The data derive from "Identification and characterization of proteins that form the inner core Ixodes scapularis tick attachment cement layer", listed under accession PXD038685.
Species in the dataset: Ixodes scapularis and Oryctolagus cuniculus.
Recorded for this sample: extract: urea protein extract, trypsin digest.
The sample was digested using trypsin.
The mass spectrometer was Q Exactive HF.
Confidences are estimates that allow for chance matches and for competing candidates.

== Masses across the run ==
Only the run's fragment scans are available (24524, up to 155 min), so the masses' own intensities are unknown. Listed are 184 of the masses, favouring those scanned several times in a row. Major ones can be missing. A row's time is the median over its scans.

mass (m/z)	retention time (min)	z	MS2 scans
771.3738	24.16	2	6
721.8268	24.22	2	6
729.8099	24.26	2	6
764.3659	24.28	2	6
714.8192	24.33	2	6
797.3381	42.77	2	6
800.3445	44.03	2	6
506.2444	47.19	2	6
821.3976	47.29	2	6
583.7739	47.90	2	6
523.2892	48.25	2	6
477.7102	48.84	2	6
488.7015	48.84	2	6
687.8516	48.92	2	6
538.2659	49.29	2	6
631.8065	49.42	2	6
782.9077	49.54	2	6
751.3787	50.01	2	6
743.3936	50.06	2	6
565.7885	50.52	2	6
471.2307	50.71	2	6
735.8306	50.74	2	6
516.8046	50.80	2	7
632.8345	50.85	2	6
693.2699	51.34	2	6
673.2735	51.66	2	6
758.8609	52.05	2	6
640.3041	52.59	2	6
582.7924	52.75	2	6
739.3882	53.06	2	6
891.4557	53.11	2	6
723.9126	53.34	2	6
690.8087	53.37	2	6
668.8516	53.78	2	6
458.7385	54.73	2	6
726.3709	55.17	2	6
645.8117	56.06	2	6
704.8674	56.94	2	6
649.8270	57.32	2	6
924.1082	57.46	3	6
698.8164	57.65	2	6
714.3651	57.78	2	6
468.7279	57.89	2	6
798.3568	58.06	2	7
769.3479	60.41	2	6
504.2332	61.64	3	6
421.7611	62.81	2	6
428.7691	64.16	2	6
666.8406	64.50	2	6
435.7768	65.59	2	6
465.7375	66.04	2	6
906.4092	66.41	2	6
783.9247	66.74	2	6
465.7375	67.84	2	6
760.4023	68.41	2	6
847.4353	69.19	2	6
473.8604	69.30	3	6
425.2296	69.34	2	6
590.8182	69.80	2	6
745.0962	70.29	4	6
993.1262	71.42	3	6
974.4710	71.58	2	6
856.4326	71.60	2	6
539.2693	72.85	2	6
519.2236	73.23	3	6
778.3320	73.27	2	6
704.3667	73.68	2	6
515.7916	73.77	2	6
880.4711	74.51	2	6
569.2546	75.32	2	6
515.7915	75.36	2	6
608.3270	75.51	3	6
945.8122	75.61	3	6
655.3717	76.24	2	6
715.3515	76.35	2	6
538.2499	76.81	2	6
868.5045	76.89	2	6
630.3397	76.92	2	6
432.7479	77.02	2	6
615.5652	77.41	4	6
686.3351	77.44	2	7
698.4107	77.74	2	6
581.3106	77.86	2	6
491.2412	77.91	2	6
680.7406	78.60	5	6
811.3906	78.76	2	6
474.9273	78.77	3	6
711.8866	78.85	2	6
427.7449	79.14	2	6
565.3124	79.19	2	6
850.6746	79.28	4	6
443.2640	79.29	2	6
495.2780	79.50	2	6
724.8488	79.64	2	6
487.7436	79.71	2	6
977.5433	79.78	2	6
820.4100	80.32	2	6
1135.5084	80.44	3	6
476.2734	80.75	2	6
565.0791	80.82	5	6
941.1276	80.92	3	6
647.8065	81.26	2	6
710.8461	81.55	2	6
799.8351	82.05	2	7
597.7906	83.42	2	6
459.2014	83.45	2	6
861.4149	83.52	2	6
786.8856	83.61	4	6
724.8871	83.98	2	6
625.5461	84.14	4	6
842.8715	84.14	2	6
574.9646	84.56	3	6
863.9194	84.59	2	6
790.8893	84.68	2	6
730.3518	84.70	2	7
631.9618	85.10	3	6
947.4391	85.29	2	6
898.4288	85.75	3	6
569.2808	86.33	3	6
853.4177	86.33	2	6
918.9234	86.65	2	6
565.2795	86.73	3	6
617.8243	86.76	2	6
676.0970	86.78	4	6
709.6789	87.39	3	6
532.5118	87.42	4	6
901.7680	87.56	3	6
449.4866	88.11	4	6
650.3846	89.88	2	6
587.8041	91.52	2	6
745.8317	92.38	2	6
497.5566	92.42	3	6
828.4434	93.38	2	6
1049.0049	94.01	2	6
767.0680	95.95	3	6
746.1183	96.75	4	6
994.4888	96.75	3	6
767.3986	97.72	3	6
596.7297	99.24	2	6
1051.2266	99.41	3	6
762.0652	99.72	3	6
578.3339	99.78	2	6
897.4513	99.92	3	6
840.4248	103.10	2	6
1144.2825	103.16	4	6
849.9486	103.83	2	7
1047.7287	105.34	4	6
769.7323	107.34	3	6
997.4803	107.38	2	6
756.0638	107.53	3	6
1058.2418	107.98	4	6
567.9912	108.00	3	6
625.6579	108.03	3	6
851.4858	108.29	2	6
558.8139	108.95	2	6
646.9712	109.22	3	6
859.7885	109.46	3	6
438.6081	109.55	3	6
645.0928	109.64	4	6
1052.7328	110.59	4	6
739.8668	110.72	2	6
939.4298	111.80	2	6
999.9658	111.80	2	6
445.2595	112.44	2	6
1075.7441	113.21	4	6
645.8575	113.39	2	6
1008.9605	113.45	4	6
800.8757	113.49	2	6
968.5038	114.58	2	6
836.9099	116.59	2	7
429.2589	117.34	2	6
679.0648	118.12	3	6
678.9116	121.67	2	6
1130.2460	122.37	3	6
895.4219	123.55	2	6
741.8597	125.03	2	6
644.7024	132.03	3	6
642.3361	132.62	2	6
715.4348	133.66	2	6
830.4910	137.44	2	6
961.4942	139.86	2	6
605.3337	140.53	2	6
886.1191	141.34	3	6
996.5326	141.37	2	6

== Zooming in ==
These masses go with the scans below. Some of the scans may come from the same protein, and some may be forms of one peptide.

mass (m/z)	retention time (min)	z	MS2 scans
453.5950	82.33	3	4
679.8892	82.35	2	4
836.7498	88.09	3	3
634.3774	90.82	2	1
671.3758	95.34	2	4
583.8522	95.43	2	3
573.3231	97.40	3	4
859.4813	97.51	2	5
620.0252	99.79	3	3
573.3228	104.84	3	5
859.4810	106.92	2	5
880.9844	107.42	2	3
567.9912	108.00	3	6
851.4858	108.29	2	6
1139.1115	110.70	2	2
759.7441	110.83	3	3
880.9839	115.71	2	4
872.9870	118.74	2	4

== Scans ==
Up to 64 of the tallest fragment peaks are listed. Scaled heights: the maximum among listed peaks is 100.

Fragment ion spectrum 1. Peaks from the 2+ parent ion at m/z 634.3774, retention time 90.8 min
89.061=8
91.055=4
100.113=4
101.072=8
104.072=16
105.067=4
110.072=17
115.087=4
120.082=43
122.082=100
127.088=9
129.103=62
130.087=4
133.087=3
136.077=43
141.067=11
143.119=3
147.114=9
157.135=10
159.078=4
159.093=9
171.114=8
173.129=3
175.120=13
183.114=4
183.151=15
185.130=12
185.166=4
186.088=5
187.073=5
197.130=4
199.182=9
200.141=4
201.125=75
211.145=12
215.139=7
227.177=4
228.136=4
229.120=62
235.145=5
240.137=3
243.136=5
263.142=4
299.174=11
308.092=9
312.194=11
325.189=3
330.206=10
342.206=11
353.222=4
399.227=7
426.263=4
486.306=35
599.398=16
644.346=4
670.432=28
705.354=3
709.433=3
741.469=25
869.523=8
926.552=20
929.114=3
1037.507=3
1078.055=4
Peaks accounted for: y_3+ +PLT at 330.206; y_4+ +R at 486.306; y_5+ +I at 599.398; y_6+ +A at 670.432; y_7+ +A at 741.469; y_8+ +Q at 869.523; y_9+ +G at 926.552; b_2+ +DL at 229.120; b_3+ +L at 342.206; b_4+ +G at 399.227; y_2-H2O+ at 215.139; y_3-H2O+ at 312.194; y_8-H2O++ at 426.263; a_2+ at 201.125; internal-LGQ at 299.174; imm Q at 101.072
Possible identities:
  DLLGQAAIRPLT - 0.99

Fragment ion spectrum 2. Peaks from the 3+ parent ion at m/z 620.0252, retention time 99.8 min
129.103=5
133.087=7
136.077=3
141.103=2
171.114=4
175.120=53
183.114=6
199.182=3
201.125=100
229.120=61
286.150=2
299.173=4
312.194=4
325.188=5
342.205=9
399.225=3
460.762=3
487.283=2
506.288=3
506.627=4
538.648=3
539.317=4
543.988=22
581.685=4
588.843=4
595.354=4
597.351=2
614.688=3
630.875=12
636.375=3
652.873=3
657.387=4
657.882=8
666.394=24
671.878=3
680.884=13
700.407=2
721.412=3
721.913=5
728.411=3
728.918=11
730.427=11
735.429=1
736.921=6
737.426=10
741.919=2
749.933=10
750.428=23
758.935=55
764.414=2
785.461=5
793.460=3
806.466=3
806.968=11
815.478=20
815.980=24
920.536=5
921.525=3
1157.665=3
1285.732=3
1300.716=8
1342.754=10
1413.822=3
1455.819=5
Compared with scan 1, the neutral mass is about 590.31 Da heavier. Shared peaks include scan 1's b_2+, b_3+ and b_4+.
Peaks accounted for: y_1+ +R at 175.120; y_7++ at 460.762; y_9++ +IR at 595.354; y_10++ +A at 630.875; y_11++ +A at 666.394; y_12++ +Q at 730.427; y_13++ +G at 758.935; y_14++ +L at 815.478; y_14+++ at 543.988; y_15+++ +L at 581.685; b_2+ +DL at 229.120; b_3+ +L at 342.205; b_4+ +G at 399.225; y_11-H2O++ at 657.387; y_11-NH3++ at 657.882; y_12-H2O++ at 721.412; y_12-NH3++ at 721.913; y_13-H2O++ at 749.933; y_13-NH3++ at 750.428; y_14-H2O++ at 806.466; y_14-NH3++ at 806.968; b_9-H2O+ at 920.536; b_9-NH3+ at 921.525; a_2+ at 201.125; internal-LG at 171.114; internal-LGQ at 299.173; internal-PLT at 312.194; y_14++ isotope at 815.980
Possible identities:
  DLLGQAAIRPLTMFRR - 0.99

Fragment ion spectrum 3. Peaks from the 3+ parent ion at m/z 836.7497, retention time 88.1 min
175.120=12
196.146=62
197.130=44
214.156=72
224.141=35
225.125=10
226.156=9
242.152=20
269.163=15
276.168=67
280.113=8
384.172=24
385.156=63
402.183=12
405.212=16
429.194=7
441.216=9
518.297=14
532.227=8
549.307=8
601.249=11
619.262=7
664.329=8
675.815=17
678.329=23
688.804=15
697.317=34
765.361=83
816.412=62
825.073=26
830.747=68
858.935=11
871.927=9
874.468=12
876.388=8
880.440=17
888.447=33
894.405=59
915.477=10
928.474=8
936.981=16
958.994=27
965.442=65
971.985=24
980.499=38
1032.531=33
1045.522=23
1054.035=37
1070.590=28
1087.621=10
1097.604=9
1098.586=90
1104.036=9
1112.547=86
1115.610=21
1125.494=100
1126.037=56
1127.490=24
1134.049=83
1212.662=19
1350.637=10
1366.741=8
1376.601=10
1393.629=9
Peaks accounted for: y_1+ +R at 175.120; y_2+ +T at 276.168; y_3+ +E at 405.212; y_4+ +I at 518.297; y_5+ +C[Carbamidomethyl] at 678.329; y_6+ +S at 765.361; y_7+ +E at 894.405; y_8+ +A at 965.442; y_11+ +PK[Carbamyl]C[Carbamidomethyl] at 1393.629; y_11++ at 697.317; y_14++ +RPL at 880.440; y_15++ +I at 936.981; y_16++ +S at 980.499; y_17++ +F at 1054.035; y_18++ +C[Carbamidomethyl] at 1134.049; b_2+ +QI at 242.152; b_3+ +C[Carbamidomethyl] at 402.183; b_9+ at 1115.610; b_10+ +P at 1212.662; y_7-H2O+ at 876.388; y_11-NH3+ at 1376.601; y_11-NH3++ at 688.804; y_14-NH3++ at 871.927; y_15-NH3++ at 928.474; y_16-NH3++ at 971.985; y_17-NH3++ at 1045.522; b_2-H2O+ at 224.141; b_2-NH3+ at 225.125; b_3-H2O+ at 384.172; b_3-NH3+ at 385.156; b_4-NH3+ at 532.227; b_5-NH3+ at 619.262; b_7-NH3+ at 888.447; b_9-H2O+ at 1097.604; b_9-NH3+ at 1098.586; b_9-H2O++ at 549.307; b_11-NH3+ at 1366.741; a_2+ at 214.156; a_9+ at 1087.621; parent-H2O+++ at 830.747; internal-PK[Carbamyl] at 269.163; internal-PK[Carbamyl]C[Carbamidomethyl] at 429.194
Possible identities:
  QIC[Carbamidomethyl]FSIRPLPK[Carbamyl]C[Carbamidomethyl]AESC[Carbamidomethyl]IETR - 0.90

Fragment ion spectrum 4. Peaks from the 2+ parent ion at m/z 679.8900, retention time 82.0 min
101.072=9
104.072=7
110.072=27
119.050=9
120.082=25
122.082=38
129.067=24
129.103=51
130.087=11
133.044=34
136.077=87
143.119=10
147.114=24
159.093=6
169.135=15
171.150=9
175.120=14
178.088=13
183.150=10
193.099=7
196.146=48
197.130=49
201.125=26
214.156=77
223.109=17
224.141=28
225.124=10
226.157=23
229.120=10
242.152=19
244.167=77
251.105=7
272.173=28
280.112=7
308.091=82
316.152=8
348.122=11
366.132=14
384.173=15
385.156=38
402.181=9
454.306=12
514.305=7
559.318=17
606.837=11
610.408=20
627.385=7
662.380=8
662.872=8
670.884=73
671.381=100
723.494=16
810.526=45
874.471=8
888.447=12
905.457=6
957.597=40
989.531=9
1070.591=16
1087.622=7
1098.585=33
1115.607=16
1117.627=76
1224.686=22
Compared with scan 3, this peptide measures about 1149.46 Da lighter. The peaks in common include scan 3's b_2+, b_3+ and b_9+. Shifted by that mass, divided by the ion's charge: that scan's y_11+ to 244.167 (y_2+ here), y_18++ to 559.318 (y_9++ here).
Peaks accounted for: y_1+ +K at 147.114; y_2+ +P at 244.167; y_4+ +PL at 454.306; y_5+ +R at 610.408; y_6+ +I at 723.494; y_7+ +S at 810.526; y_8+ +F at 957.597; y_9+ +C[Carbamidomethyl] at 1117.627; y_9++ at 559.318; b_2+ +QI at 242.152; b_3+ +C[Carbamidomethyl] at 402.181; b_9+ at 1115.607; b_10++ +P at 606.837; y_1-H2O+ at 129.103; y_1-NH3+ at 130.087; y_2-H2O+ at 226.157; b_2-H2O+ at 224.141; b_2-NH3+ at 225.124; b_3-H2O+ at 384.173; b_3-NH3+ at 385.156; b_7-NH3+ at 888.447; b_9-NH3+ at 1098.585; a_1+ at 101.072; a_2+ at 214.156; a_9+ at 1087.622; parent-H2O++ at 670.884; parent-NH3++ at 671.381; internal-SI at 201.125; imm F at 120.082; imm C(cam) at 133.044
Possible identities:
  QIC[Carbamidomethyl]FSIRPLPK - 0.99

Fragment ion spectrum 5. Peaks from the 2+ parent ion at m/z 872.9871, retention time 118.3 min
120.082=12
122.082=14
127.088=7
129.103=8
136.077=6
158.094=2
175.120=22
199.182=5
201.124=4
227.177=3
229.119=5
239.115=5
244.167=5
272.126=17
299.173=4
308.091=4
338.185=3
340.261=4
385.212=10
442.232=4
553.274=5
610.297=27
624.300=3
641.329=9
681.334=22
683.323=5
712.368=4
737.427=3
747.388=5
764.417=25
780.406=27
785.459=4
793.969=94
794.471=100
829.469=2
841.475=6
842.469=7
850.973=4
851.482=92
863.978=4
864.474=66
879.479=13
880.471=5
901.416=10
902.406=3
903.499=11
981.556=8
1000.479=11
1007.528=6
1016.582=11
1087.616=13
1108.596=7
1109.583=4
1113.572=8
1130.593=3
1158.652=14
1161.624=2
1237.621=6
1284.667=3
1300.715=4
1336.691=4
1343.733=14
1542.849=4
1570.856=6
Peaks accounted for: y_1+ +R at 175.120; y_6+ at 764.417; y_13++ at 737.427; y_14++ +L at 793.969; b_2+ +[Carbamyl]-DL at 272.126; b_3+ +L at 385.212; b_4+ +G at 442.232; b_6+ +QA at 641.329; b_7+ +A at 712.368; b_9+ +IR at 981.556; b_14+ at 1570.856; y_1-NH3+ at 158.094; y_6-NH3+ at 747.388; y_7-NH3+ at 903.499; y_8-NH3+ at 1016.582; y_9-NH3+ at 1087.616; y_10-NH3+ at 1158.652; y_12-NH3+ at 1343.733; y_14-NH3++ at 785.459; b_6-NH3+ at 624.300; a_14+ at 1542.849; parent-H2O++ at 863.978; parent-NH3++ at 864.474; internal-LL-CO at 199.182; internal-LL at 227.177; internal-LGQ at 299.173; imm F at 120.082; y_14++ isotope at 794.471
Possible identities:
  [Carbamyl]-DLLGQAAIRPLTMFR - 0.70

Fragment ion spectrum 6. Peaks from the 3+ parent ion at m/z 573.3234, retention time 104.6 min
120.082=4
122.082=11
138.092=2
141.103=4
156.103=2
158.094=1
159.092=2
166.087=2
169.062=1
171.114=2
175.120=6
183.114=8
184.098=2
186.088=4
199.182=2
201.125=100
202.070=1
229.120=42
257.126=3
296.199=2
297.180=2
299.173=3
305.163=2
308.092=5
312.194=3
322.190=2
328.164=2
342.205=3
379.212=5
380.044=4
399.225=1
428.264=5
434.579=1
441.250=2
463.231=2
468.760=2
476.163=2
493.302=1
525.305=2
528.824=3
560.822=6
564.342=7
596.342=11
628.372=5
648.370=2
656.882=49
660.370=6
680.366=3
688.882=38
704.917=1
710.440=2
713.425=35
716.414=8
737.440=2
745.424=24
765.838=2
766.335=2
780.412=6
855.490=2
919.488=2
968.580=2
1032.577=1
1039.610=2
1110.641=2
Relative to scan 2, this peptide measures about 140.11 Da lighter. Shared peaks include that scan's b_2+, b_3+, b_4+ and y_1+. Moved by the same mass, divided by the ion's charge: scan 2's y_9++ to 525.305 (y_8++ here), y_10++ to 560.822 (y_9++ here), y_11++ to 596.342 (y_10++ here), y_12++ to 660.370 (y_11++ here), y_13++ to 688.882 (y_12++ here).
Peaks accounted for: y_1+ +R at 175.120; y_2+ +F at 322.190; y_6+ at 780.412; y_7++ +R at 468.760; y_8++ +I at 525.305; y_9++ +A at 560.822; y_10++ +A at 596.342; y_11++ +Q at 660.370; y_12++ +G at 688.882; y_13++ +L at 745.424; b_2+ +DL at 229.120; b_3+ +L at 342.205; b_4+ +G at 399.225; y_1-NH3+ at 158.094; y_2-NH3+ at 305.163; y_6-CH4SO+ at 716.414; y_7-NH3+ at 919.488; y_8-NH3+ at 1032.577; y_8-CH4SO++ at 493.302; y_9-CH4SO++ at 528.824; y_10-CH4SO++ at 564.342; y_11-CH4SO++ at 628.372; y_12-CH4SO++ at 656.882; y_12-NH3++ at 680.366; y_13-CH4SO++ at 713.425; a_2+ at 201.125; internal-LG at 171.114; internal-GQ at 186.088; internal-GQA at 257.126; internal-LGQ at 299.173; internal-PLT at 312.194; internal-GQAA at 328.164; imm F at 120.082
Possible identities:
  DLLGQAAIRPLTM[Oxidation]FR - 0.99

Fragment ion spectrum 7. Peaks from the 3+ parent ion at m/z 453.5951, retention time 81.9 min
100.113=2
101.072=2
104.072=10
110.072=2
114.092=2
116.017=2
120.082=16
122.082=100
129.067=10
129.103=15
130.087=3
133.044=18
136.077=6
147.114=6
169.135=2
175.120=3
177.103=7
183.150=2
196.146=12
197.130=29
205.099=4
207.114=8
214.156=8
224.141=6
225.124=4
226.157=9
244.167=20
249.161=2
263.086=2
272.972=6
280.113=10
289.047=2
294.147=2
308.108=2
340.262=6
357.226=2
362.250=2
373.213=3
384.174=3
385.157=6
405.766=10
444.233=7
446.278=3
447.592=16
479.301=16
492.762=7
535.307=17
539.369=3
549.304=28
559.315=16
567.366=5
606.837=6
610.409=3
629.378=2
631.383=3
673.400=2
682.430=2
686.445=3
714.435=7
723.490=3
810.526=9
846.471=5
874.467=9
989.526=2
The same neutral mass as scan 4, at another charge and at about the same time. Recurring here: scan 4's b_10++, y_1+, y_2+, y_5+, y_6+, y_7+ and y_9++.
Peaks accounted for: y_1+ +K at 147.114; y_2+ +P at 244.167; y_5+ +RPL at 610.409; y_6+ +I at 723.490; y_6++ at 362.250; y_7+ +S at 810.526; y_7++ at 405.766; y_8++ +F at 479.301; y_9++ +C[Carbamidomethyl] at 559.315; y_9+++ at 373.213; b_10++ at 606.837; y_1-H2O+ at 129.103; y_1-NH3+ at 130.087; y_2-H2O+ at 226.157; b_2-H2O+ at 224.141; b_2-NH3+ at 225.124; b_3-H2O+ at 384.174; b_3-NH3+ at 385.157; b_7-H2O++ at 444.233; b_8-H2O++ at 492.762; b_9-H2O++ at 549.304; a_1+ at 101.072; a_2+ at 214.156; parent-H2O+++ at 447.592; internal-SIR at 357.226; imm F at 120.082; imm C(cam) at 133.044
Possible identities:
  QIC[Carbamidomethyl]FSIRPLPK - 0.99

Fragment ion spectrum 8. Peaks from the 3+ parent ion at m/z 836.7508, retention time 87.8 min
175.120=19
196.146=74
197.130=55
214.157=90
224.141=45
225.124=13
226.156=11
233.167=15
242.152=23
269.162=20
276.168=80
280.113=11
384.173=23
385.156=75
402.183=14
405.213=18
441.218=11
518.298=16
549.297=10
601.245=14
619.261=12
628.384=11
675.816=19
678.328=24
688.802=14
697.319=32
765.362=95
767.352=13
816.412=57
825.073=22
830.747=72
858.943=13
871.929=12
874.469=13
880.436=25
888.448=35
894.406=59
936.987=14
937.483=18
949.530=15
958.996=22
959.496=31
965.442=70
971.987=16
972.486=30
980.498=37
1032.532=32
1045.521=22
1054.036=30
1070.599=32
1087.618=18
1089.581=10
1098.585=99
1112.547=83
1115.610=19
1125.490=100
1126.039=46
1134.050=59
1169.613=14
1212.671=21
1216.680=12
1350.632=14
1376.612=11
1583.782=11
The same precursor as scan 3 and at about the same time. Shared peaks include scan 3's y_7+, y_8+, y_11++, y_14++, y_15++, y_16++, y_17++ and y_18++.
Peaks accounted for: y_1+ +R at 175.120; y_2+ +T at 276.168; y_3+ +E at 405.213; y_4+ +I at 518.298; y_5+ +C[Carbamidomethyl] at 678.328; y_6+ +S at 765.362; y_7+ +E at 894.406; y_8+ +A at 965.442; y_11++ +PK[Carbamyl]C[Carbamidomethyl] at 697.319; y_14++ +RPL at 880.436; y_15++ +I at 936.987; y_16++ +S at 980.498; y_17++ +F at 1054.036; y_18++ +C[Carbamidomethyl] at 1134.050; b_2+ +QI at 242.152; b_3+ +C[Carbamidomethyl] at 402.183; b_9+ at 1115.610; b_10+ +P at 1212.671; y_11-NH3+ at 1376.612; y_11-NH3++ at 688.802; y_14-NH3++ at 871.929; y_16-NH3++ at 971.987; y_17-NH3++ at 1045.521; b_2-H2O+ at 224.141; b_2-NH3+ at 225.124; b_3-H2O+ at 384.173; b_3-NH3+ at 385.156; b_5-NH3+ at 619.261; b_7-NH3+ at 888.448; b_9-NH3+ at 1098.585; a_2+ at 214.157; a_9+ at 1087.618; parent-H2O+++ at 830.747; internal-PK[Carbamyl] at 269.162; y_15++ isotope at 937.483; y_16-NH3++ isotope at 972.486
Possible identities:
  QIC[Carbamidomethyl]FSIRPLPK[Carbamyl]C[Carbamidomethyl]AESC[Carbamidomethyl]IETR - 0.90

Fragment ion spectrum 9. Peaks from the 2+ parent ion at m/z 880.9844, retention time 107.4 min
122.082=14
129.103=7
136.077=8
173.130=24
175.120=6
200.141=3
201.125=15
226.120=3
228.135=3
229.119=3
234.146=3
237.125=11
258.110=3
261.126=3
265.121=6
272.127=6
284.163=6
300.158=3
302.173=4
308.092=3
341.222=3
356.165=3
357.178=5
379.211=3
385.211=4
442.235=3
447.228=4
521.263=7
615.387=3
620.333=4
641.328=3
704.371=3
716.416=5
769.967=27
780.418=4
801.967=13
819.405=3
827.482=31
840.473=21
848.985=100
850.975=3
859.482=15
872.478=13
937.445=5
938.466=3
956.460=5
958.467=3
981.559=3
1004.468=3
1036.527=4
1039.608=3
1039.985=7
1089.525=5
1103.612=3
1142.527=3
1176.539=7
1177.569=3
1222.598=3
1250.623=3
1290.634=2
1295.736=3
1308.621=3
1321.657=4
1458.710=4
Peaks accounted for: y_1+ +R at 175.120; y_6+ at 780.418; y_14++ at 801.967; b_2+ +[Carbamyl]-DL at 272.127; b_3+ +L at 385.211; b_4+ +G at 442.235; b_6+ +QA at 641.328; b_9+ +AIR at 981.559; y_6-CH4SO+ at 716.416; y_9-NH3+ at 1103.612; y_14-CH4SO++ at 769.967; parent-CH4SO++ at 848.985; parent-NH3++ at 872.478
Possible identities:
  [Carbamyl]-DLLGQAAIRPLTM[Oxidation]FR - 0.40

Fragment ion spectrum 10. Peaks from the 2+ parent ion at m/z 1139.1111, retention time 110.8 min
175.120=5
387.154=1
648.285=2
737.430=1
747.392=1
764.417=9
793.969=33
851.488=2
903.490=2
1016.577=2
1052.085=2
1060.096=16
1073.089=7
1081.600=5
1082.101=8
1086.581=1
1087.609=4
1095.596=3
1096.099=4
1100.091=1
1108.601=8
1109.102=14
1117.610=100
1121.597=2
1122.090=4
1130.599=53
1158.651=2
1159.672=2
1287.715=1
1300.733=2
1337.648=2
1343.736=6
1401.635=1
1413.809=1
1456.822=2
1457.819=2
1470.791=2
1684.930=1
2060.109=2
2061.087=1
Peaks accounted for: y_1+ +R at 175.120; y_6+ at 764.417; y_13++ at 737.430; y_14++ +L at 793.969; y_15++ +D at 851.488; y_19++ at 1081.600; y_6-NH3+ at 747.392; y_7-NH3+ at 903.490; y_8-NH3+ at 1016.577; y_9-NH3+ at 1087.609; y_10-NH3+ at 1158.651; y_12-NH3+ at 1343.736; y_13-NH3+ at 1456.822; y_15-NH3+ at 1684.930; y_19-NH3++ at 1073.089; b_4-H2O+ at 387.154; parent-NH3++ at 1130.599; y_19++ isotope at 1082.101; y_13-NH3+ isotope at 1457.819
Possible identities:
  DSTTK[Carbamyl]DLLGQAAIRPLTMFR - 0.40

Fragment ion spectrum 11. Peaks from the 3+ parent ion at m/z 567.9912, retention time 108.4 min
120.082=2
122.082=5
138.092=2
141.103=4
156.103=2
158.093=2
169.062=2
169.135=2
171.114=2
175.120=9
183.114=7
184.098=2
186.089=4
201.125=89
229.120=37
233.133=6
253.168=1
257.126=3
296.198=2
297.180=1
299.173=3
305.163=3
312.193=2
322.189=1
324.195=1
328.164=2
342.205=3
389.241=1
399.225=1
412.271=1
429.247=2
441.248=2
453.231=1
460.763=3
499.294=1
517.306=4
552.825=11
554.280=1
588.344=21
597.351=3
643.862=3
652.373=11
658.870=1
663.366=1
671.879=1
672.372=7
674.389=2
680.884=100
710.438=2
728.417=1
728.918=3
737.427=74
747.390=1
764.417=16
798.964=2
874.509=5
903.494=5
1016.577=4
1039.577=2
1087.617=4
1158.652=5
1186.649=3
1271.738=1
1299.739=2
Against scan 6, the neutral mass is about 16.00 Da lighter. Recurring here: scan 6's b_2+, b_3+, b_4+, y_1+ and y_2+. Moved by the same mass, divided by the ion's charge: scan 6's y_6+ to 764.417, y_7++ to 460.763, y_8++ to 517.306, y_9++ to 552.825, y_10++ to 588.344.
Peaks accounted for: y_1+ +R at 175.120; y_2+ +F at 322.189; y_3+ +M at 453.231; y_4+ +T at 554.280; y_6+ +PL at 764.417; y_7++ +R at 460.763; y_8++ +I at 517.306; y_9++ +A at 552.825; y_10++ +A at 588.344; y_11++ +Q at 652.373; y_12++ +G at 680.884; y_13++ +L at 737.427; b_2+ +DL at 229.120; b_3+ +L at 342.205; b_4+ +G at 399.225; y_1-NH3+ at 158.093; y_2-NH3+ at 305.163; y_6-NH3+ at 747.390; y_7-NH3+ at 903.494; y_8-NH3+ at 1016.577; y_9-NH3+ at 1087.617; y_10-NH3+ at 1158.652; y_11-NH3++ at 643.862; y_12-H2O++ at 671.879; y_12-NH3++ at 672.372; y_13-H2O++ at 728.417; y_13-NH3++ at 728.918; b_3-H2O+ at 324.195; a_2+ at 201.125; internal-LG at 171.114; internal-GQ at 186.089; internal-GQA at 257.126; internal-LGQ at 299.173; internal-PLT at 312.193; internal-GQAA at 328.164; internal-AAIR at 412.271; imm F at 120.082
Possible identities:
  DLLGQAAIRPLTMFR - 0.99

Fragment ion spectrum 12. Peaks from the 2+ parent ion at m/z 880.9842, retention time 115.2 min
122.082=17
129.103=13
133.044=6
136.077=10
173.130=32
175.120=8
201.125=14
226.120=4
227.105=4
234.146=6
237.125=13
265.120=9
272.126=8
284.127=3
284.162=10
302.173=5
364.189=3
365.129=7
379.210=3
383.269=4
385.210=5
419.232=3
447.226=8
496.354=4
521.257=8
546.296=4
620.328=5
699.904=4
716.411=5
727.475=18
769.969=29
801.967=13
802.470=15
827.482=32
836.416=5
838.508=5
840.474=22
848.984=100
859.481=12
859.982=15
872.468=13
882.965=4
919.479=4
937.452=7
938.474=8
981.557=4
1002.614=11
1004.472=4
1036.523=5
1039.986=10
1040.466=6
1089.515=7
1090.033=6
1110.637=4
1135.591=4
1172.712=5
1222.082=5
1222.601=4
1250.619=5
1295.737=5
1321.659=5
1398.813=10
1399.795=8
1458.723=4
Peaks accounted for: y_1+ +R at 175.120; y_14++ at 801.967; b_2+ +[Carbamyl]-DL at 272.126; b_3+ +L at 385.210; b_9+ at 981.557; y_6-CH4SO+ at 716.411; y_14-CH4SO++ at 769.969; parent-CH4SO++ at 848.984; parent-NH3++ at 872.468; y_14++ isotope at 802.470
Possible identities:
  [Carbamyl]-DLLGQAAIRPLTM[Oxidation]FR - 0.35

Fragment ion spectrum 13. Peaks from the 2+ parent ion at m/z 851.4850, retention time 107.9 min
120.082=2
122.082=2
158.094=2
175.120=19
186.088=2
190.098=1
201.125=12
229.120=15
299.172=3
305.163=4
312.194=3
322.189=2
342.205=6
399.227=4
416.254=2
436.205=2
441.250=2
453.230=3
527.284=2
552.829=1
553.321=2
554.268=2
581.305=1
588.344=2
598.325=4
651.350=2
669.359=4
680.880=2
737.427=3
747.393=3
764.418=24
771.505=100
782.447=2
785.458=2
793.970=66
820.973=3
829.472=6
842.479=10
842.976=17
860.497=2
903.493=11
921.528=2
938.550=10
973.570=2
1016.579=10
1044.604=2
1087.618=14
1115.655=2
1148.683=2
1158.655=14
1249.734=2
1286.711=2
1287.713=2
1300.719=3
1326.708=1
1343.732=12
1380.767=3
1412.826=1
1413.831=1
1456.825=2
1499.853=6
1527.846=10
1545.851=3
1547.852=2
The same neutral mass as scan 11, at another charge. Shared peaks include scan 11's y_1+, y_2+, y_3+, y_6+, y_9++, y_10++, y_12++ and y_13++.
Peaks accounted for: y_1+ +R at 175.120; y_2+ +F at 322.189; y_3+ +M at 453.230; y_6+ +PLT at 764.418; y_9++ +AIR at 552.829; y_10++ +A at 588.344; y_12++ +GQ at 680.880; y_13++ +L at 737.427; y_14++ +L at 793.970; b_2+ +DL at 229.120; b_3+ +L at 342.205; b_4+ +G at 399.227; b_5+ +Q at 527.284; b_6+ +A at 598.325; b_7+ +A at 669.359; b_8+ +I at 782.447; b_9+ +R at 938.550; b_11+ +PL at 1148.683; b_12+ +T at 1249.734; b_13+ +M at 1380.767; b_14+ +F at 1527.846; y_1-NH3+ at 158.094; y_2-NH3+ at 305.163; y_3-NH3+ at 436.205; y_6-NH3+ at 747.393; y_7-NH3+ at 903.493; y_8-NH3+ at 1016.579; y_9-NH3+ at 1087.618; y_10-NH3+ at 1158.655; y_11-NH3+ at 1286.711; y_12-NH3+ at 1343.732; y_13-NH3+ at 1456.825; y_14-NH3++ at 785.458; b_7-H2O+ at 651.350; b_9-NH3+ at 921.528; a_2+ at 201.125; a_14+ at 1499.853; parent-H2O++ at 842.479; parent-NH3++ at 842.976; internal-GQ at 186.088; internal-LGQ at 299.172; internal-PLT at 312.194; imm F at 120.082; y_11-NH3+ isotope at 1287.713
Possible identities:
  DLLGQAAIRPLTMFR - 0.99

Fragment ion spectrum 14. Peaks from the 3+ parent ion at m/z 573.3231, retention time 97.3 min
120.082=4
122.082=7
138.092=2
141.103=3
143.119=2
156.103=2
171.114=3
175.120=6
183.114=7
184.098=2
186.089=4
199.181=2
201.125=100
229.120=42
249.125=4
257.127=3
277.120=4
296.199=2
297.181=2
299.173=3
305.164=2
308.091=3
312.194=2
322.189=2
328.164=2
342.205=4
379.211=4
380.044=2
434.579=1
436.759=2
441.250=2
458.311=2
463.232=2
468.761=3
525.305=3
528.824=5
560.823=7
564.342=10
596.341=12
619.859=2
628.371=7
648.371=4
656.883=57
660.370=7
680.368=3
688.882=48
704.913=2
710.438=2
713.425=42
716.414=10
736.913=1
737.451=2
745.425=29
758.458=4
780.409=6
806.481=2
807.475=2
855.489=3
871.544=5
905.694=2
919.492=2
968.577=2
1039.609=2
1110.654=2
Same precursor as scan 6, but 7 min earlier. Recurring here: that scan's y_6+, y_7++, y_8++, y_9++, y_10++, y_11++, y_12++ and y_13++.
Peaks accounted for: y_1+ +R at 175.120; y_2+ +F at 322.189; y_6+ at 780.409; y_7++ +R at 468.761; y_8++ +I at 525.305; y_9++ +A at 560.823; y_10++ +A at 596.341; y_11++ +Q at 660.370; y_12++ +G at 688.882; y_13++ +L at 745.425; b_2+ +DL at 229.120; b_3+ +L at 342.205; y_2-NH3+ at 305.164; y_6-CH4SO+ at 716.414; y_7-NH3+ at 919.492; y_7-CH4SO++ at 436.759; y_9-CH4SO++ at 528.824; y_10-CH4SO++ at 564.342; y_11-CH4SO++ at 628.371; y_12-CH4SO++ at 656.883; y_12-NH3++ at 680.368; y_13-CH4SO++ at 713.425; y_13-NH3++ at 736.913; a_2+ at 201.125; internal-LG-CO at 143.119; internal-LG at 171.114; internal-GQ at 186.089; internal-GQA at 257.127; internal-LGQ at 299.173; internal-PLT at 312.194; internal-GQAA at 328.164; imm F at 120.082
Possible identities:
  DLLGQAAIRPLTM[Oxidation]FR - 0.99

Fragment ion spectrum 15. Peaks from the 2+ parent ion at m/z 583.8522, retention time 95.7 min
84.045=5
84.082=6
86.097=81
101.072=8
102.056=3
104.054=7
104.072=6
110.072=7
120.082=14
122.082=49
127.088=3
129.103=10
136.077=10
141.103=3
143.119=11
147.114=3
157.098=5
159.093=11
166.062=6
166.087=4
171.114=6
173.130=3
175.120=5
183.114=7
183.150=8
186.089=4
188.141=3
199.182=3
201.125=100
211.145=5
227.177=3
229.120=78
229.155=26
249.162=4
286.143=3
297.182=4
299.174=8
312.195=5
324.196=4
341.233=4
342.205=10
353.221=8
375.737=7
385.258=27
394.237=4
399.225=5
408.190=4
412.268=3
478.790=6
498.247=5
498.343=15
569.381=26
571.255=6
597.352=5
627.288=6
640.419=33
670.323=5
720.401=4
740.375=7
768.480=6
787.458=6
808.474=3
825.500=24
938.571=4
Against scan 1, the neutral mass is about 101.05 Da lighter. Shared peaks include scan 1's b_2+, b_3+ and b_4+. Shifted by that mass: that scan's y_3+ to 229.155 (y_2+ here), y_4+ to 385.258 (y_3+ here), y_5+ to 498.343 (y_4+ here), y_6+ to 569.381 (y_5+ here), y_7+ to 640.419 (y_6+ here).
Peaks accounted for: y_2+ +PL at 229.155; y_3+ +R at 385.258; y_4+ +I at 498.343; y_5+ +A at 569.381; y_6+ +A at 640.419; y_7+ +Q at 768.480; y_8+ +G at 825.500; b_2+ +DL at 229.120; b_3+ +L at 342.205; b_4+ +G at 399.225; y_2-H2O+ at 211.145; y_8-NH3+ at 808.474; b_3-H2O+ at 324.196; a_2+ at 201.125; internal-LG-CO at 143.119; internal-LG at 171.114; internal-GQ at 186.089; internal-LL-CO at 199.182; internal-LL at 227.177; internal-LGQ at 299.174; internal-AIR at 341.233; internal-AAIR at 412.268; imm Q-NH3 at 84.045; imm L/I at 86.097; imm Q at 101.072
Possible identities:
  DLLGQAAIRPL - 0.99

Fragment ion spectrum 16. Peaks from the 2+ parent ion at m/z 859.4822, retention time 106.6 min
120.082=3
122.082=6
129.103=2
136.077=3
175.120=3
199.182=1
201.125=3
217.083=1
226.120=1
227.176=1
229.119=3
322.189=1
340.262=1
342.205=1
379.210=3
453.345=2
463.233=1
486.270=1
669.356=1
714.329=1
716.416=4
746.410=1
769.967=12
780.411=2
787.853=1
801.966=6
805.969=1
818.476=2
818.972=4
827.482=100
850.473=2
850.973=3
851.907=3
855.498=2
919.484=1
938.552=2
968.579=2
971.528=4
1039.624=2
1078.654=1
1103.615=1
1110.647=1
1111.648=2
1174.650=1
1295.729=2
The same neutral mass as scan 6, at another charge, but 2 min later. Recurring here: that scan's b_2+, b_3+, y_1+, y_2+ and y_6+.
Peaks accounted for: y_1+ +R at 175.120; y_2+ +F at 322.189; y_6+ at 780.411; y_14++ at 801.966; b_2+ +DL at 229.119; b_3+ +L at 342.205; b_7+ at 669.356; b_9+ +IR at 938.552; y_6-CH4SO+ at 716.416; y_7-NH3+ at 919.484; y_9-NH3+ at 1103.615; y_10-NH3+ at 1174.650; y_14-CH4SO++ at 769.967; a_2+ at 201.125; parent-CH4SO++ at 827.482; parent-H2O++ at 850.473; parent-NH3++ at 850.973; imm F at 120.082
Possible identities:
  DLLGQAAIRPLTM[Oxidation]FR - 0.99

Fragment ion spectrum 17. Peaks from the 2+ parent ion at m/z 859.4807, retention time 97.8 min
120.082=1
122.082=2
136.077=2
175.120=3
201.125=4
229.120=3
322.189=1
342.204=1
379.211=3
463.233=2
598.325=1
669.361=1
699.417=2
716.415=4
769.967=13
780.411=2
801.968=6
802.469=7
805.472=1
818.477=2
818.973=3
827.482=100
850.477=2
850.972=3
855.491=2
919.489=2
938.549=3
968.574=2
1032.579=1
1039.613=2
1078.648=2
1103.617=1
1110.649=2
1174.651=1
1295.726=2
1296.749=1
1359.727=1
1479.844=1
Same neutral mass as scan 14, at another charge. Shared peaks include that scan's b_2+, b_3+, y_1+, y_2+ and y_6+.
Peaks accounted for: y_1+ +R at 175.120; y_2+ +F at 322.189; y_6+ at 780.411; y_14++ at 801.968; b_2+ +DL at 229.120; b_3+ +L at 342.204; b_6+ +GQA at 598.325; b_7+ +A at 669.361; b_9+ +IR at 938.549; y_6-CH4SO+ at 716.415; y_7-NH3+ at 919.489; y_8-NH3+ at 1032.579; y_9-NH3+ at 1103.617; y_10-NH3+ at 1174.651; y_12-NH3+ at 1359.727; y_14-CH4SO++ at 769.967; b_14-CH4SO+ at 1479.844; a_2+ at 201.125; parent-CH4SO++ at 827.482; parent-H2O++ at 850.477; parent-NH3++ at 850.972; imm F at 120.082; y_14++ isotope at 802.469
Possible identities:
  DLLGQAAIRPLTM[Oxidation]FR - 0.99

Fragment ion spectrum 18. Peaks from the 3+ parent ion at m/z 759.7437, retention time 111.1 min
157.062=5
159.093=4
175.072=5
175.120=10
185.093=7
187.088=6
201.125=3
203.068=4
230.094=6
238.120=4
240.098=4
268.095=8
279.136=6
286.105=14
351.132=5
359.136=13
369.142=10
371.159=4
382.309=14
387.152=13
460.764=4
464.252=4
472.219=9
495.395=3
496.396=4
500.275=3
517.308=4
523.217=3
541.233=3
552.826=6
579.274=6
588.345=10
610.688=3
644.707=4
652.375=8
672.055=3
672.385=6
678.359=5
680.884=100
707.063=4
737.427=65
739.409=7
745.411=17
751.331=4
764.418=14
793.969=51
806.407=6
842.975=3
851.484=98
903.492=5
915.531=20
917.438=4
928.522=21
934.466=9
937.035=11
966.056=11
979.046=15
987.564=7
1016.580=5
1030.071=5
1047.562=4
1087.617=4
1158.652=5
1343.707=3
Relative to scan 13, this peptide measures about 575.25 Da heavier. Recurring here: that scan's y_1+, y_6+, y_9++, y_10++, y_12++, y_13++ and y_14++.
Peaks accounted for: y_1+ +R at 175.120; y_6+ at 764.418; y_7++ +R at 460.764; y_8++ +I at 517.308; y_9++ +A at 552.826; y_10++ +A at 588.345; y_11++ +Q at 652.375; y_12++ +G at 680.884; y_13++ +L at 737.427; y_14++ +L at 793.969; y_15++ +D at 851.484; y_16++ +K[Carbamyl] at 937.035; y_17++ +T at 987.564; b_2+ +DS at 203.068; y_7-NH3+ at 903.492; y_8-NH3+ at 1016.580; y_9-NH3+ at 1087.617; y_10-NH3+ at 1158.652; y_15-NH3++ at 842.975; y_16-NH3++ at 928.522; y_17-NH3++ at 979.046; b_3-H2O+ at 286.105; b_4-H2O+ at 387.152; a_2+ at 175.072
Possible identities:
  DSTTK[Carbamyl]DLLGQAAIRPLTMFR - 0.90

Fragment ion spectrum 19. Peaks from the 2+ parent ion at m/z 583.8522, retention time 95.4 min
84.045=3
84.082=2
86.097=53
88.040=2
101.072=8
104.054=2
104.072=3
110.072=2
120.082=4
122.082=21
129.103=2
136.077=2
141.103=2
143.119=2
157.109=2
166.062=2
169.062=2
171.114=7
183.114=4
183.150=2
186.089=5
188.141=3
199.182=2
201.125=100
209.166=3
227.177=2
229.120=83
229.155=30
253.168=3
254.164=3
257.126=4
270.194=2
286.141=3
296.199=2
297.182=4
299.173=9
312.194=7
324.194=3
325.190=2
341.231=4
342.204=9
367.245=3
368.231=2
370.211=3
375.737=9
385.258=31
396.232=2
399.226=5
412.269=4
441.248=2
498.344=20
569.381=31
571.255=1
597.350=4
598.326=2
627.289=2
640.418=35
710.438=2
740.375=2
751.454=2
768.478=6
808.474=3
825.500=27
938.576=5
Same precursor as scan 15 and at about the same time. Recurring here: scan 15's b_4+, y_2+, y_3+, y_4+, y_5+, y_6+, y_7+ and y_8+.
Peaks accounted for: y_2+ +PL at 229.155; y_3+ +R at 385.258; y_4+ +I at 498.344; y_5+ +A at 569.381; y_6+ +A at 640.418; y_7+ +Q at 768.478; y_8+ +G at 825.500; y_9+ +L at 938.576; b_2+ +DL at 229.120; b_3+ +L at 342.204; b_4+ +G at 399.226; b_6+ +QA at 598.326; y_3-H2O+ at 367.245; y_3-NH3+ at 368.231; y_7-NH3+ at 751.454; y_8-NH3+ at 808.474; b_3-H2O+ at 324.194; a_1+ at 88.040; a_2+ at 201.125; internal-LG-CO at 143.119; internal-LG at 171.114; internal-GQ at 186.089; internal-LL-CO at 199.182; internal-LL at 227.177; internal-RP at 254.164; internal-GQA at 257.126; internal-IR at 270.194; internal-LGQ at 299.173; internal-AIR at 341.231; internal-LGQA at 370.211; internal-AAIR at 412.269; imm Q-NH3 at 84.045; imm L/I at 86.097; imm Q at 101.072
Possible identities:
  DLLGQAAIRPL - 0.99

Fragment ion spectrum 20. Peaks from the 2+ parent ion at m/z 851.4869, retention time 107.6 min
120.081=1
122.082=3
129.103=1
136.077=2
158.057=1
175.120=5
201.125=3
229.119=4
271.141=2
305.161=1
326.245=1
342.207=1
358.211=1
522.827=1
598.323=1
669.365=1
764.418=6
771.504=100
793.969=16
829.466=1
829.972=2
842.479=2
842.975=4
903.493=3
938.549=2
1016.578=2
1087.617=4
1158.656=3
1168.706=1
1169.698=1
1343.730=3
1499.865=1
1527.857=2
Same precursor as scan 13 and at about the same time. Shared peaks include that scan's b_3+, b_6+, b_7+, b_9+, b_14+, y_1+, y_6+ and y_14++.
Peaks accounted for: y_1+ +R at 175.120; y_6+ at 764.418; y_14++ at 793.969; b_2+ +DL at 229.119; b_3+ +L at 342.207; b_6+ +GQA at 598.323; b_7+ +A at 669.365; b_9+ +IR at 938.549; b_14+ at 1527.857; y_2-NH3+ at 305.161; y_7-NH3+ at 903.493; y_8-NH3+ at 1016.578; y_9-NH3+ at 1087.617; y_10-NH3+ at 1158.656; y_12-NH3+ at 1343.730; a_2+ at 201.125; parent-H2O++ at 842.479; parent-NH3++ at 842.975; internal-QAA at 271.141; imm F at 120.081
Possible identities:
  DLLGQAAIRPLTMFR - 0.99

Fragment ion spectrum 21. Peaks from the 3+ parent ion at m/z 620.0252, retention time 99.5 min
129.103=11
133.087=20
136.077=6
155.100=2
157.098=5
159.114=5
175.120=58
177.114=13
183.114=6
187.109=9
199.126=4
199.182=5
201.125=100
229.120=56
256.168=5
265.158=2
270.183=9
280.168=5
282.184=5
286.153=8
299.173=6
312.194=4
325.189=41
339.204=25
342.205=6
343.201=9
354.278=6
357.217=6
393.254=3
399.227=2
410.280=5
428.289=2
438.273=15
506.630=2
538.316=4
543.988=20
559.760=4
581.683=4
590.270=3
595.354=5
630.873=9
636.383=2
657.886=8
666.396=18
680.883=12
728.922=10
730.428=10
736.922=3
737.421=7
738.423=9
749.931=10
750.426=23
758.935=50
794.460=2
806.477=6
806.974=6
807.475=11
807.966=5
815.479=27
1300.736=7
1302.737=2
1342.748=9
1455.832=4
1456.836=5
The same precursor as scan 2 and at about the same time. The peaks in common include scan 2's y_9++, y_10++, y_11++, y_12++, y_13++, y_14++, y_14+++ and y_15+++.
Peaks accounted for: y_1+ +R at 175.120; y_9++ at 595.354; y_10++ +A at 630.873; y_11++ +A at 666.396; y_12++ +Q at 730.428; y_13++ +G at 758.935; y_14++ +L at 815.479; y_14+++ at 543.988; y_15+++ +L at 581.683; b_2+ +DL at 229.120; b_3+ +L at 342.205; b_4+ +G at 399.227; y_11-NH3++ at 657.886; y_13-H2O++ at 749.931; y_13-NH3++ at 750.426; y_14-H2O++ at 806.477; a_2+ at 201.125; internal-AAI at 256.168; internal-LGQ at 299.173; internal-PLT at 312.194; y_14-H2O++ isotope at 806.974; y_14-H2O++ 2nd isotope at 807.475
Possible identities:
  DLLGQAAIRPLTMFRR - 0.90

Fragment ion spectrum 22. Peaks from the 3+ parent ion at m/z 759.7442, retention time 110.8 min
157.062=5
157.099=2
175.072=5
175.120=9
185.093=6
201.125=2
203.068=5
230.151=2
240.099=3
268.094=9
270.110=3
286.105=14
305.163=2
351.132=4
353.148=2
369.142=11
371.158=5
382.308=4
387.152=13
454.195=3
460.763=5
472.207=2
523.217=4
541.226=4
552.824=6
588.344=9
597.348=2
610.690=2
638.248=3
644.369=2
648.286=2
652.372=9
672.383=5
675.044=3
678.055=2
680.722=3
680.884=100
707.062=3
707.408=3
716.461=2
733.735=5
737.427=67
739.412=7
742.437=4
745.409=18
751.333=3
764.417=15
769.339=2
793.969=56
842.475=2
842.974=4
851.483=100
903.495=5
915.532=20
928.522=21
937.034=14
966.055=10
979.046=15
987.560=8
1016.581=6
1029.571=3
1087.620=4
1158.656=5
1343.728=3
Same precursor as scan 18 and at about the same time. The peaks in common include that scan's y_10++, y_11++, y_12++, y_13++, y_14++, y_15++, y_16++ and y_17++.
Peaks accounted for: y_1+ +R at 175.120; y_6+ at 764.417; y_7++ +R at 460.763; y_9++ +AI at 552.824; y_10++ +A at 588.344; y_11++ +Q at 652.372; y_12++ +G at 680.884; y_13++ +L at 737.427; y_14++ +L at 793.969; y_15++ +D at 851.483; y_16++ +K[Carbamyl] at 937.034; y_17++ +T at 987.560; b_2+ +DS at 203.068; y_2-NH3+ at 305.163; y_7-NH3+ at 903.495; y_8-NH3+ at 1016.581; y_9-NH3+ at 1087.620; y_10-NH3+ at 1158.656; y_12-NH3+ at 1343.728; y_15-H2O++ at 842.475; y_15-NH3++ at 842.974; y_16-NH3++ at 928.522; y_17-NH3++ at 979.046; y_18-NH3++ at 1029.571; b_3-H2O+ at 286.105; b_4-H2O+ at 387.152; a_2+ at 175.072
Possible identities:
  DSTTK[Carbamyl]DLLGQAAIRPLTMFR - 0.90

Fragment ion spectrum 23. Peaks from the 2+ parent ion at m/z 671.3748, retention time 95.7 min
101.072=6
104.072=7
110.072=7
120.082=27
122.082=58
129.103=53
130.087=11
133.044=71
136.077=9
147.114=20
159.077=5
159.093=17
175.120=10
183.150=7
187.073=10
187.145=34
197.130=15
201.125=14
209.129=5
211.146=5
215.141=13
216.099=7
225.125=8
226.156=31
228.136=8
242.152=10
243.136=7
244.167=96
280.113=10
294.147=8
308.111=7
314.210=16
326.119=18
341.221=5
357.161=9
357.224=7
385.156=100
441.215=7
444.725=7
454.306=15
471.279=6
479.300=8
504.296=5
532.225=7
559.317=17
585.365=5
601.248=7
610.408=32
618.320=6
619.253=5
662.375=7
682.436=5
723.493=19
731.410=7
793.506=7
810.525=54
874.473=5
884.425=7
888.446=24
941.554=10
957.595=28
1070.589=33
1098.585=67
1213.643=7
Relative to scan 7, the neutral mass is about 17.03 Da lighter. The peaks in common include that scan's y_1+, y_2+, y_5+, y_6+, y_7+, y_8++ and y_9++.
Peaks accounted for: y_1+ +K at 147.114; y_2+ +P at 244.167; y_4+ +PL at 454.306; y_5+ +R at 610.408; y_6+ +I at 723.493; y_7+ +S at 810.525; y_8+ +F at 957.595; y_8++ at 479.300; y_9++ +C[Carbamidomethyl] at 559.317; b_2+ +[Gln->pyro-Glu]-QI at 225.125; b_3+ +C[Carbamidomethyl] at 385.156; b_4+ +F at 532.225; b_5+ +S at 619.253; b_7+ +IR at 888.446; b_7++ at 444.725; b_9+ +PL at 1098.585; y_1-H2O+ at 129.103; y_1-NH3+ at 130.087; y_2-H2O+ at 226.156; y_7-NH3+ at 793.506; b_5-H2O+ at 601.248; a_2+ at 197.130; a_3+ at 357.161; a_9+ at 1070.589; parent-H2O++ at 662.375; internal-PL-CO at 183.150; internal-SI at 201.125; internal-PL at 211.146; internal-C[Carbamidomethyl]F-CO at 280.113; internal-C[Carbamidomethyl]F at 308.111; internal-SIR at 357.224; internal-FSIR at 504.296; imm Q at 101.072; imm F at 120.082; imm C(cam) at 133.044
Possible identities:
  [Gln->pyro-Glu]-QIC[Carbamidomethyl]FSIRPLPK - 0.99

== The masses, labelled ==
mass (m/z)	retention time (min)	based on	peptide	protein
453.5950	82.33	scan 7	QIC[Carbamidomethyl]FSIRPLPK	Putative vitellogenin-1 (A0A4D5RGV6)
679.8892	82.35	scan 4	QIC[Carbamidomethyl]FSIRPLPK	Putative vitellogenin-1 (A0A4D5RGV6)
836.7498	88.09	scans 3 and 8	QIC[Carbamidomethyl]FSIRPLPK[Carbamyl]C[Carbamidomethyl]AESC[Carbamidomethyl]IETR	Putative vitellogenin-1 (A0A4D5RGV6)
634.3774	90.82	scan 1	DLLGQAAIRPLT	Putative vitellogenin-1 (A0A4D5RGV6)
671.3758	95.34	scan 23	[Gln->pyro-Glu]-QIC[Carbamidomethyl]FSIRPLPK	Putative vitellogenin-1 (A0A4D5RGV6)
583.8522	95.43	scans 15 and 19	DLLGQAAIRPL	Putative vitellogenin-1 (A0A4D5RGV6)
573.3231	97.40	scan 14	DLLGQAAIRPLTM[Oxidation]FR	Putative vitellogenin-1 (A0A4D5RGV6)
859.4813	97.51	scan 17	DLLGQAAIRPLTM[Oxidation]FR	Putative vitellogenin-1 (A0A4D5RGV6)
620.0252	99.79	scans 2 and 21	DLLGQAAIRPLTMFRR	Putative vitellogenin-1 (A0A4D5RGV6)
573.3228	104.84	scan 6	DLLGQAAIRPLTM[Oxidation]FR	Putative vitellogenin-1 (A0A4D5RGV6)
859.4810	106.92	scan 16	DLLGQAAIRPLTM[Oxidation]FR	Putative vitellogenin-1 (A0A4D5RGV6)
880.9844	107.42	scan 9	[Carbamyl]-DLLGQAAIRPLTM[Oxidation]FR (only a guess)	Putative vitellogenin-1 (A0A4D5RGV6), if the peptide is right
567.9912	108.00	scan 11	DLLGQAAIRPLTMFR	Putative vitellogenin-1 (A0A4D5RGV6)
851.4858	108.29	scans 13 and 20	DLLGQAAIRPLTMFR	Putative vitellogenin-1 (A0A4D5RGV6)
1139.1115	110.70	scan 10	DSTTK[Carbamyl]DLLGQAAIRPLTMFR (only a guess)	Putative vitellogenin-1 (A0A4D5RGV6), if the peptide is right
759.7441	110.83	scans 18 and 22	DSTTK[Carbamyl]DLLGQAAIRPLTMFR	Putative vitellogenin-1 (A0A4D5RGV6)
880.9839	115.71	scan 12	[Carbamyl]-DLLGQAAIRPLTM[Oxidation]FR (only a guess)	Putative vitellogenin-1 (A0A4D5RGV6), if the peptide is right
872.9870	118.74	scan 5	[Carbamyl]-DLLGQAAIRPLTMFR (uncertain)	Putative vitellogenin-1 (A0A4D5RGV6), if the peptide is right

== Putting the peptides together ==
- Scans 1, 2, 3, 4, 6, 7, 8, 11, 13, 14, 15, 16, 17, 18, 19, 20, 21, 22 and 23: 7 peptides of Putative vitellogenin-1 (A0A4D5RGV6). These scans cover residues 1621-1640 and 1655-1675 of its 1693 residues. Scans 5, 9, 10 and 12 may belong here too.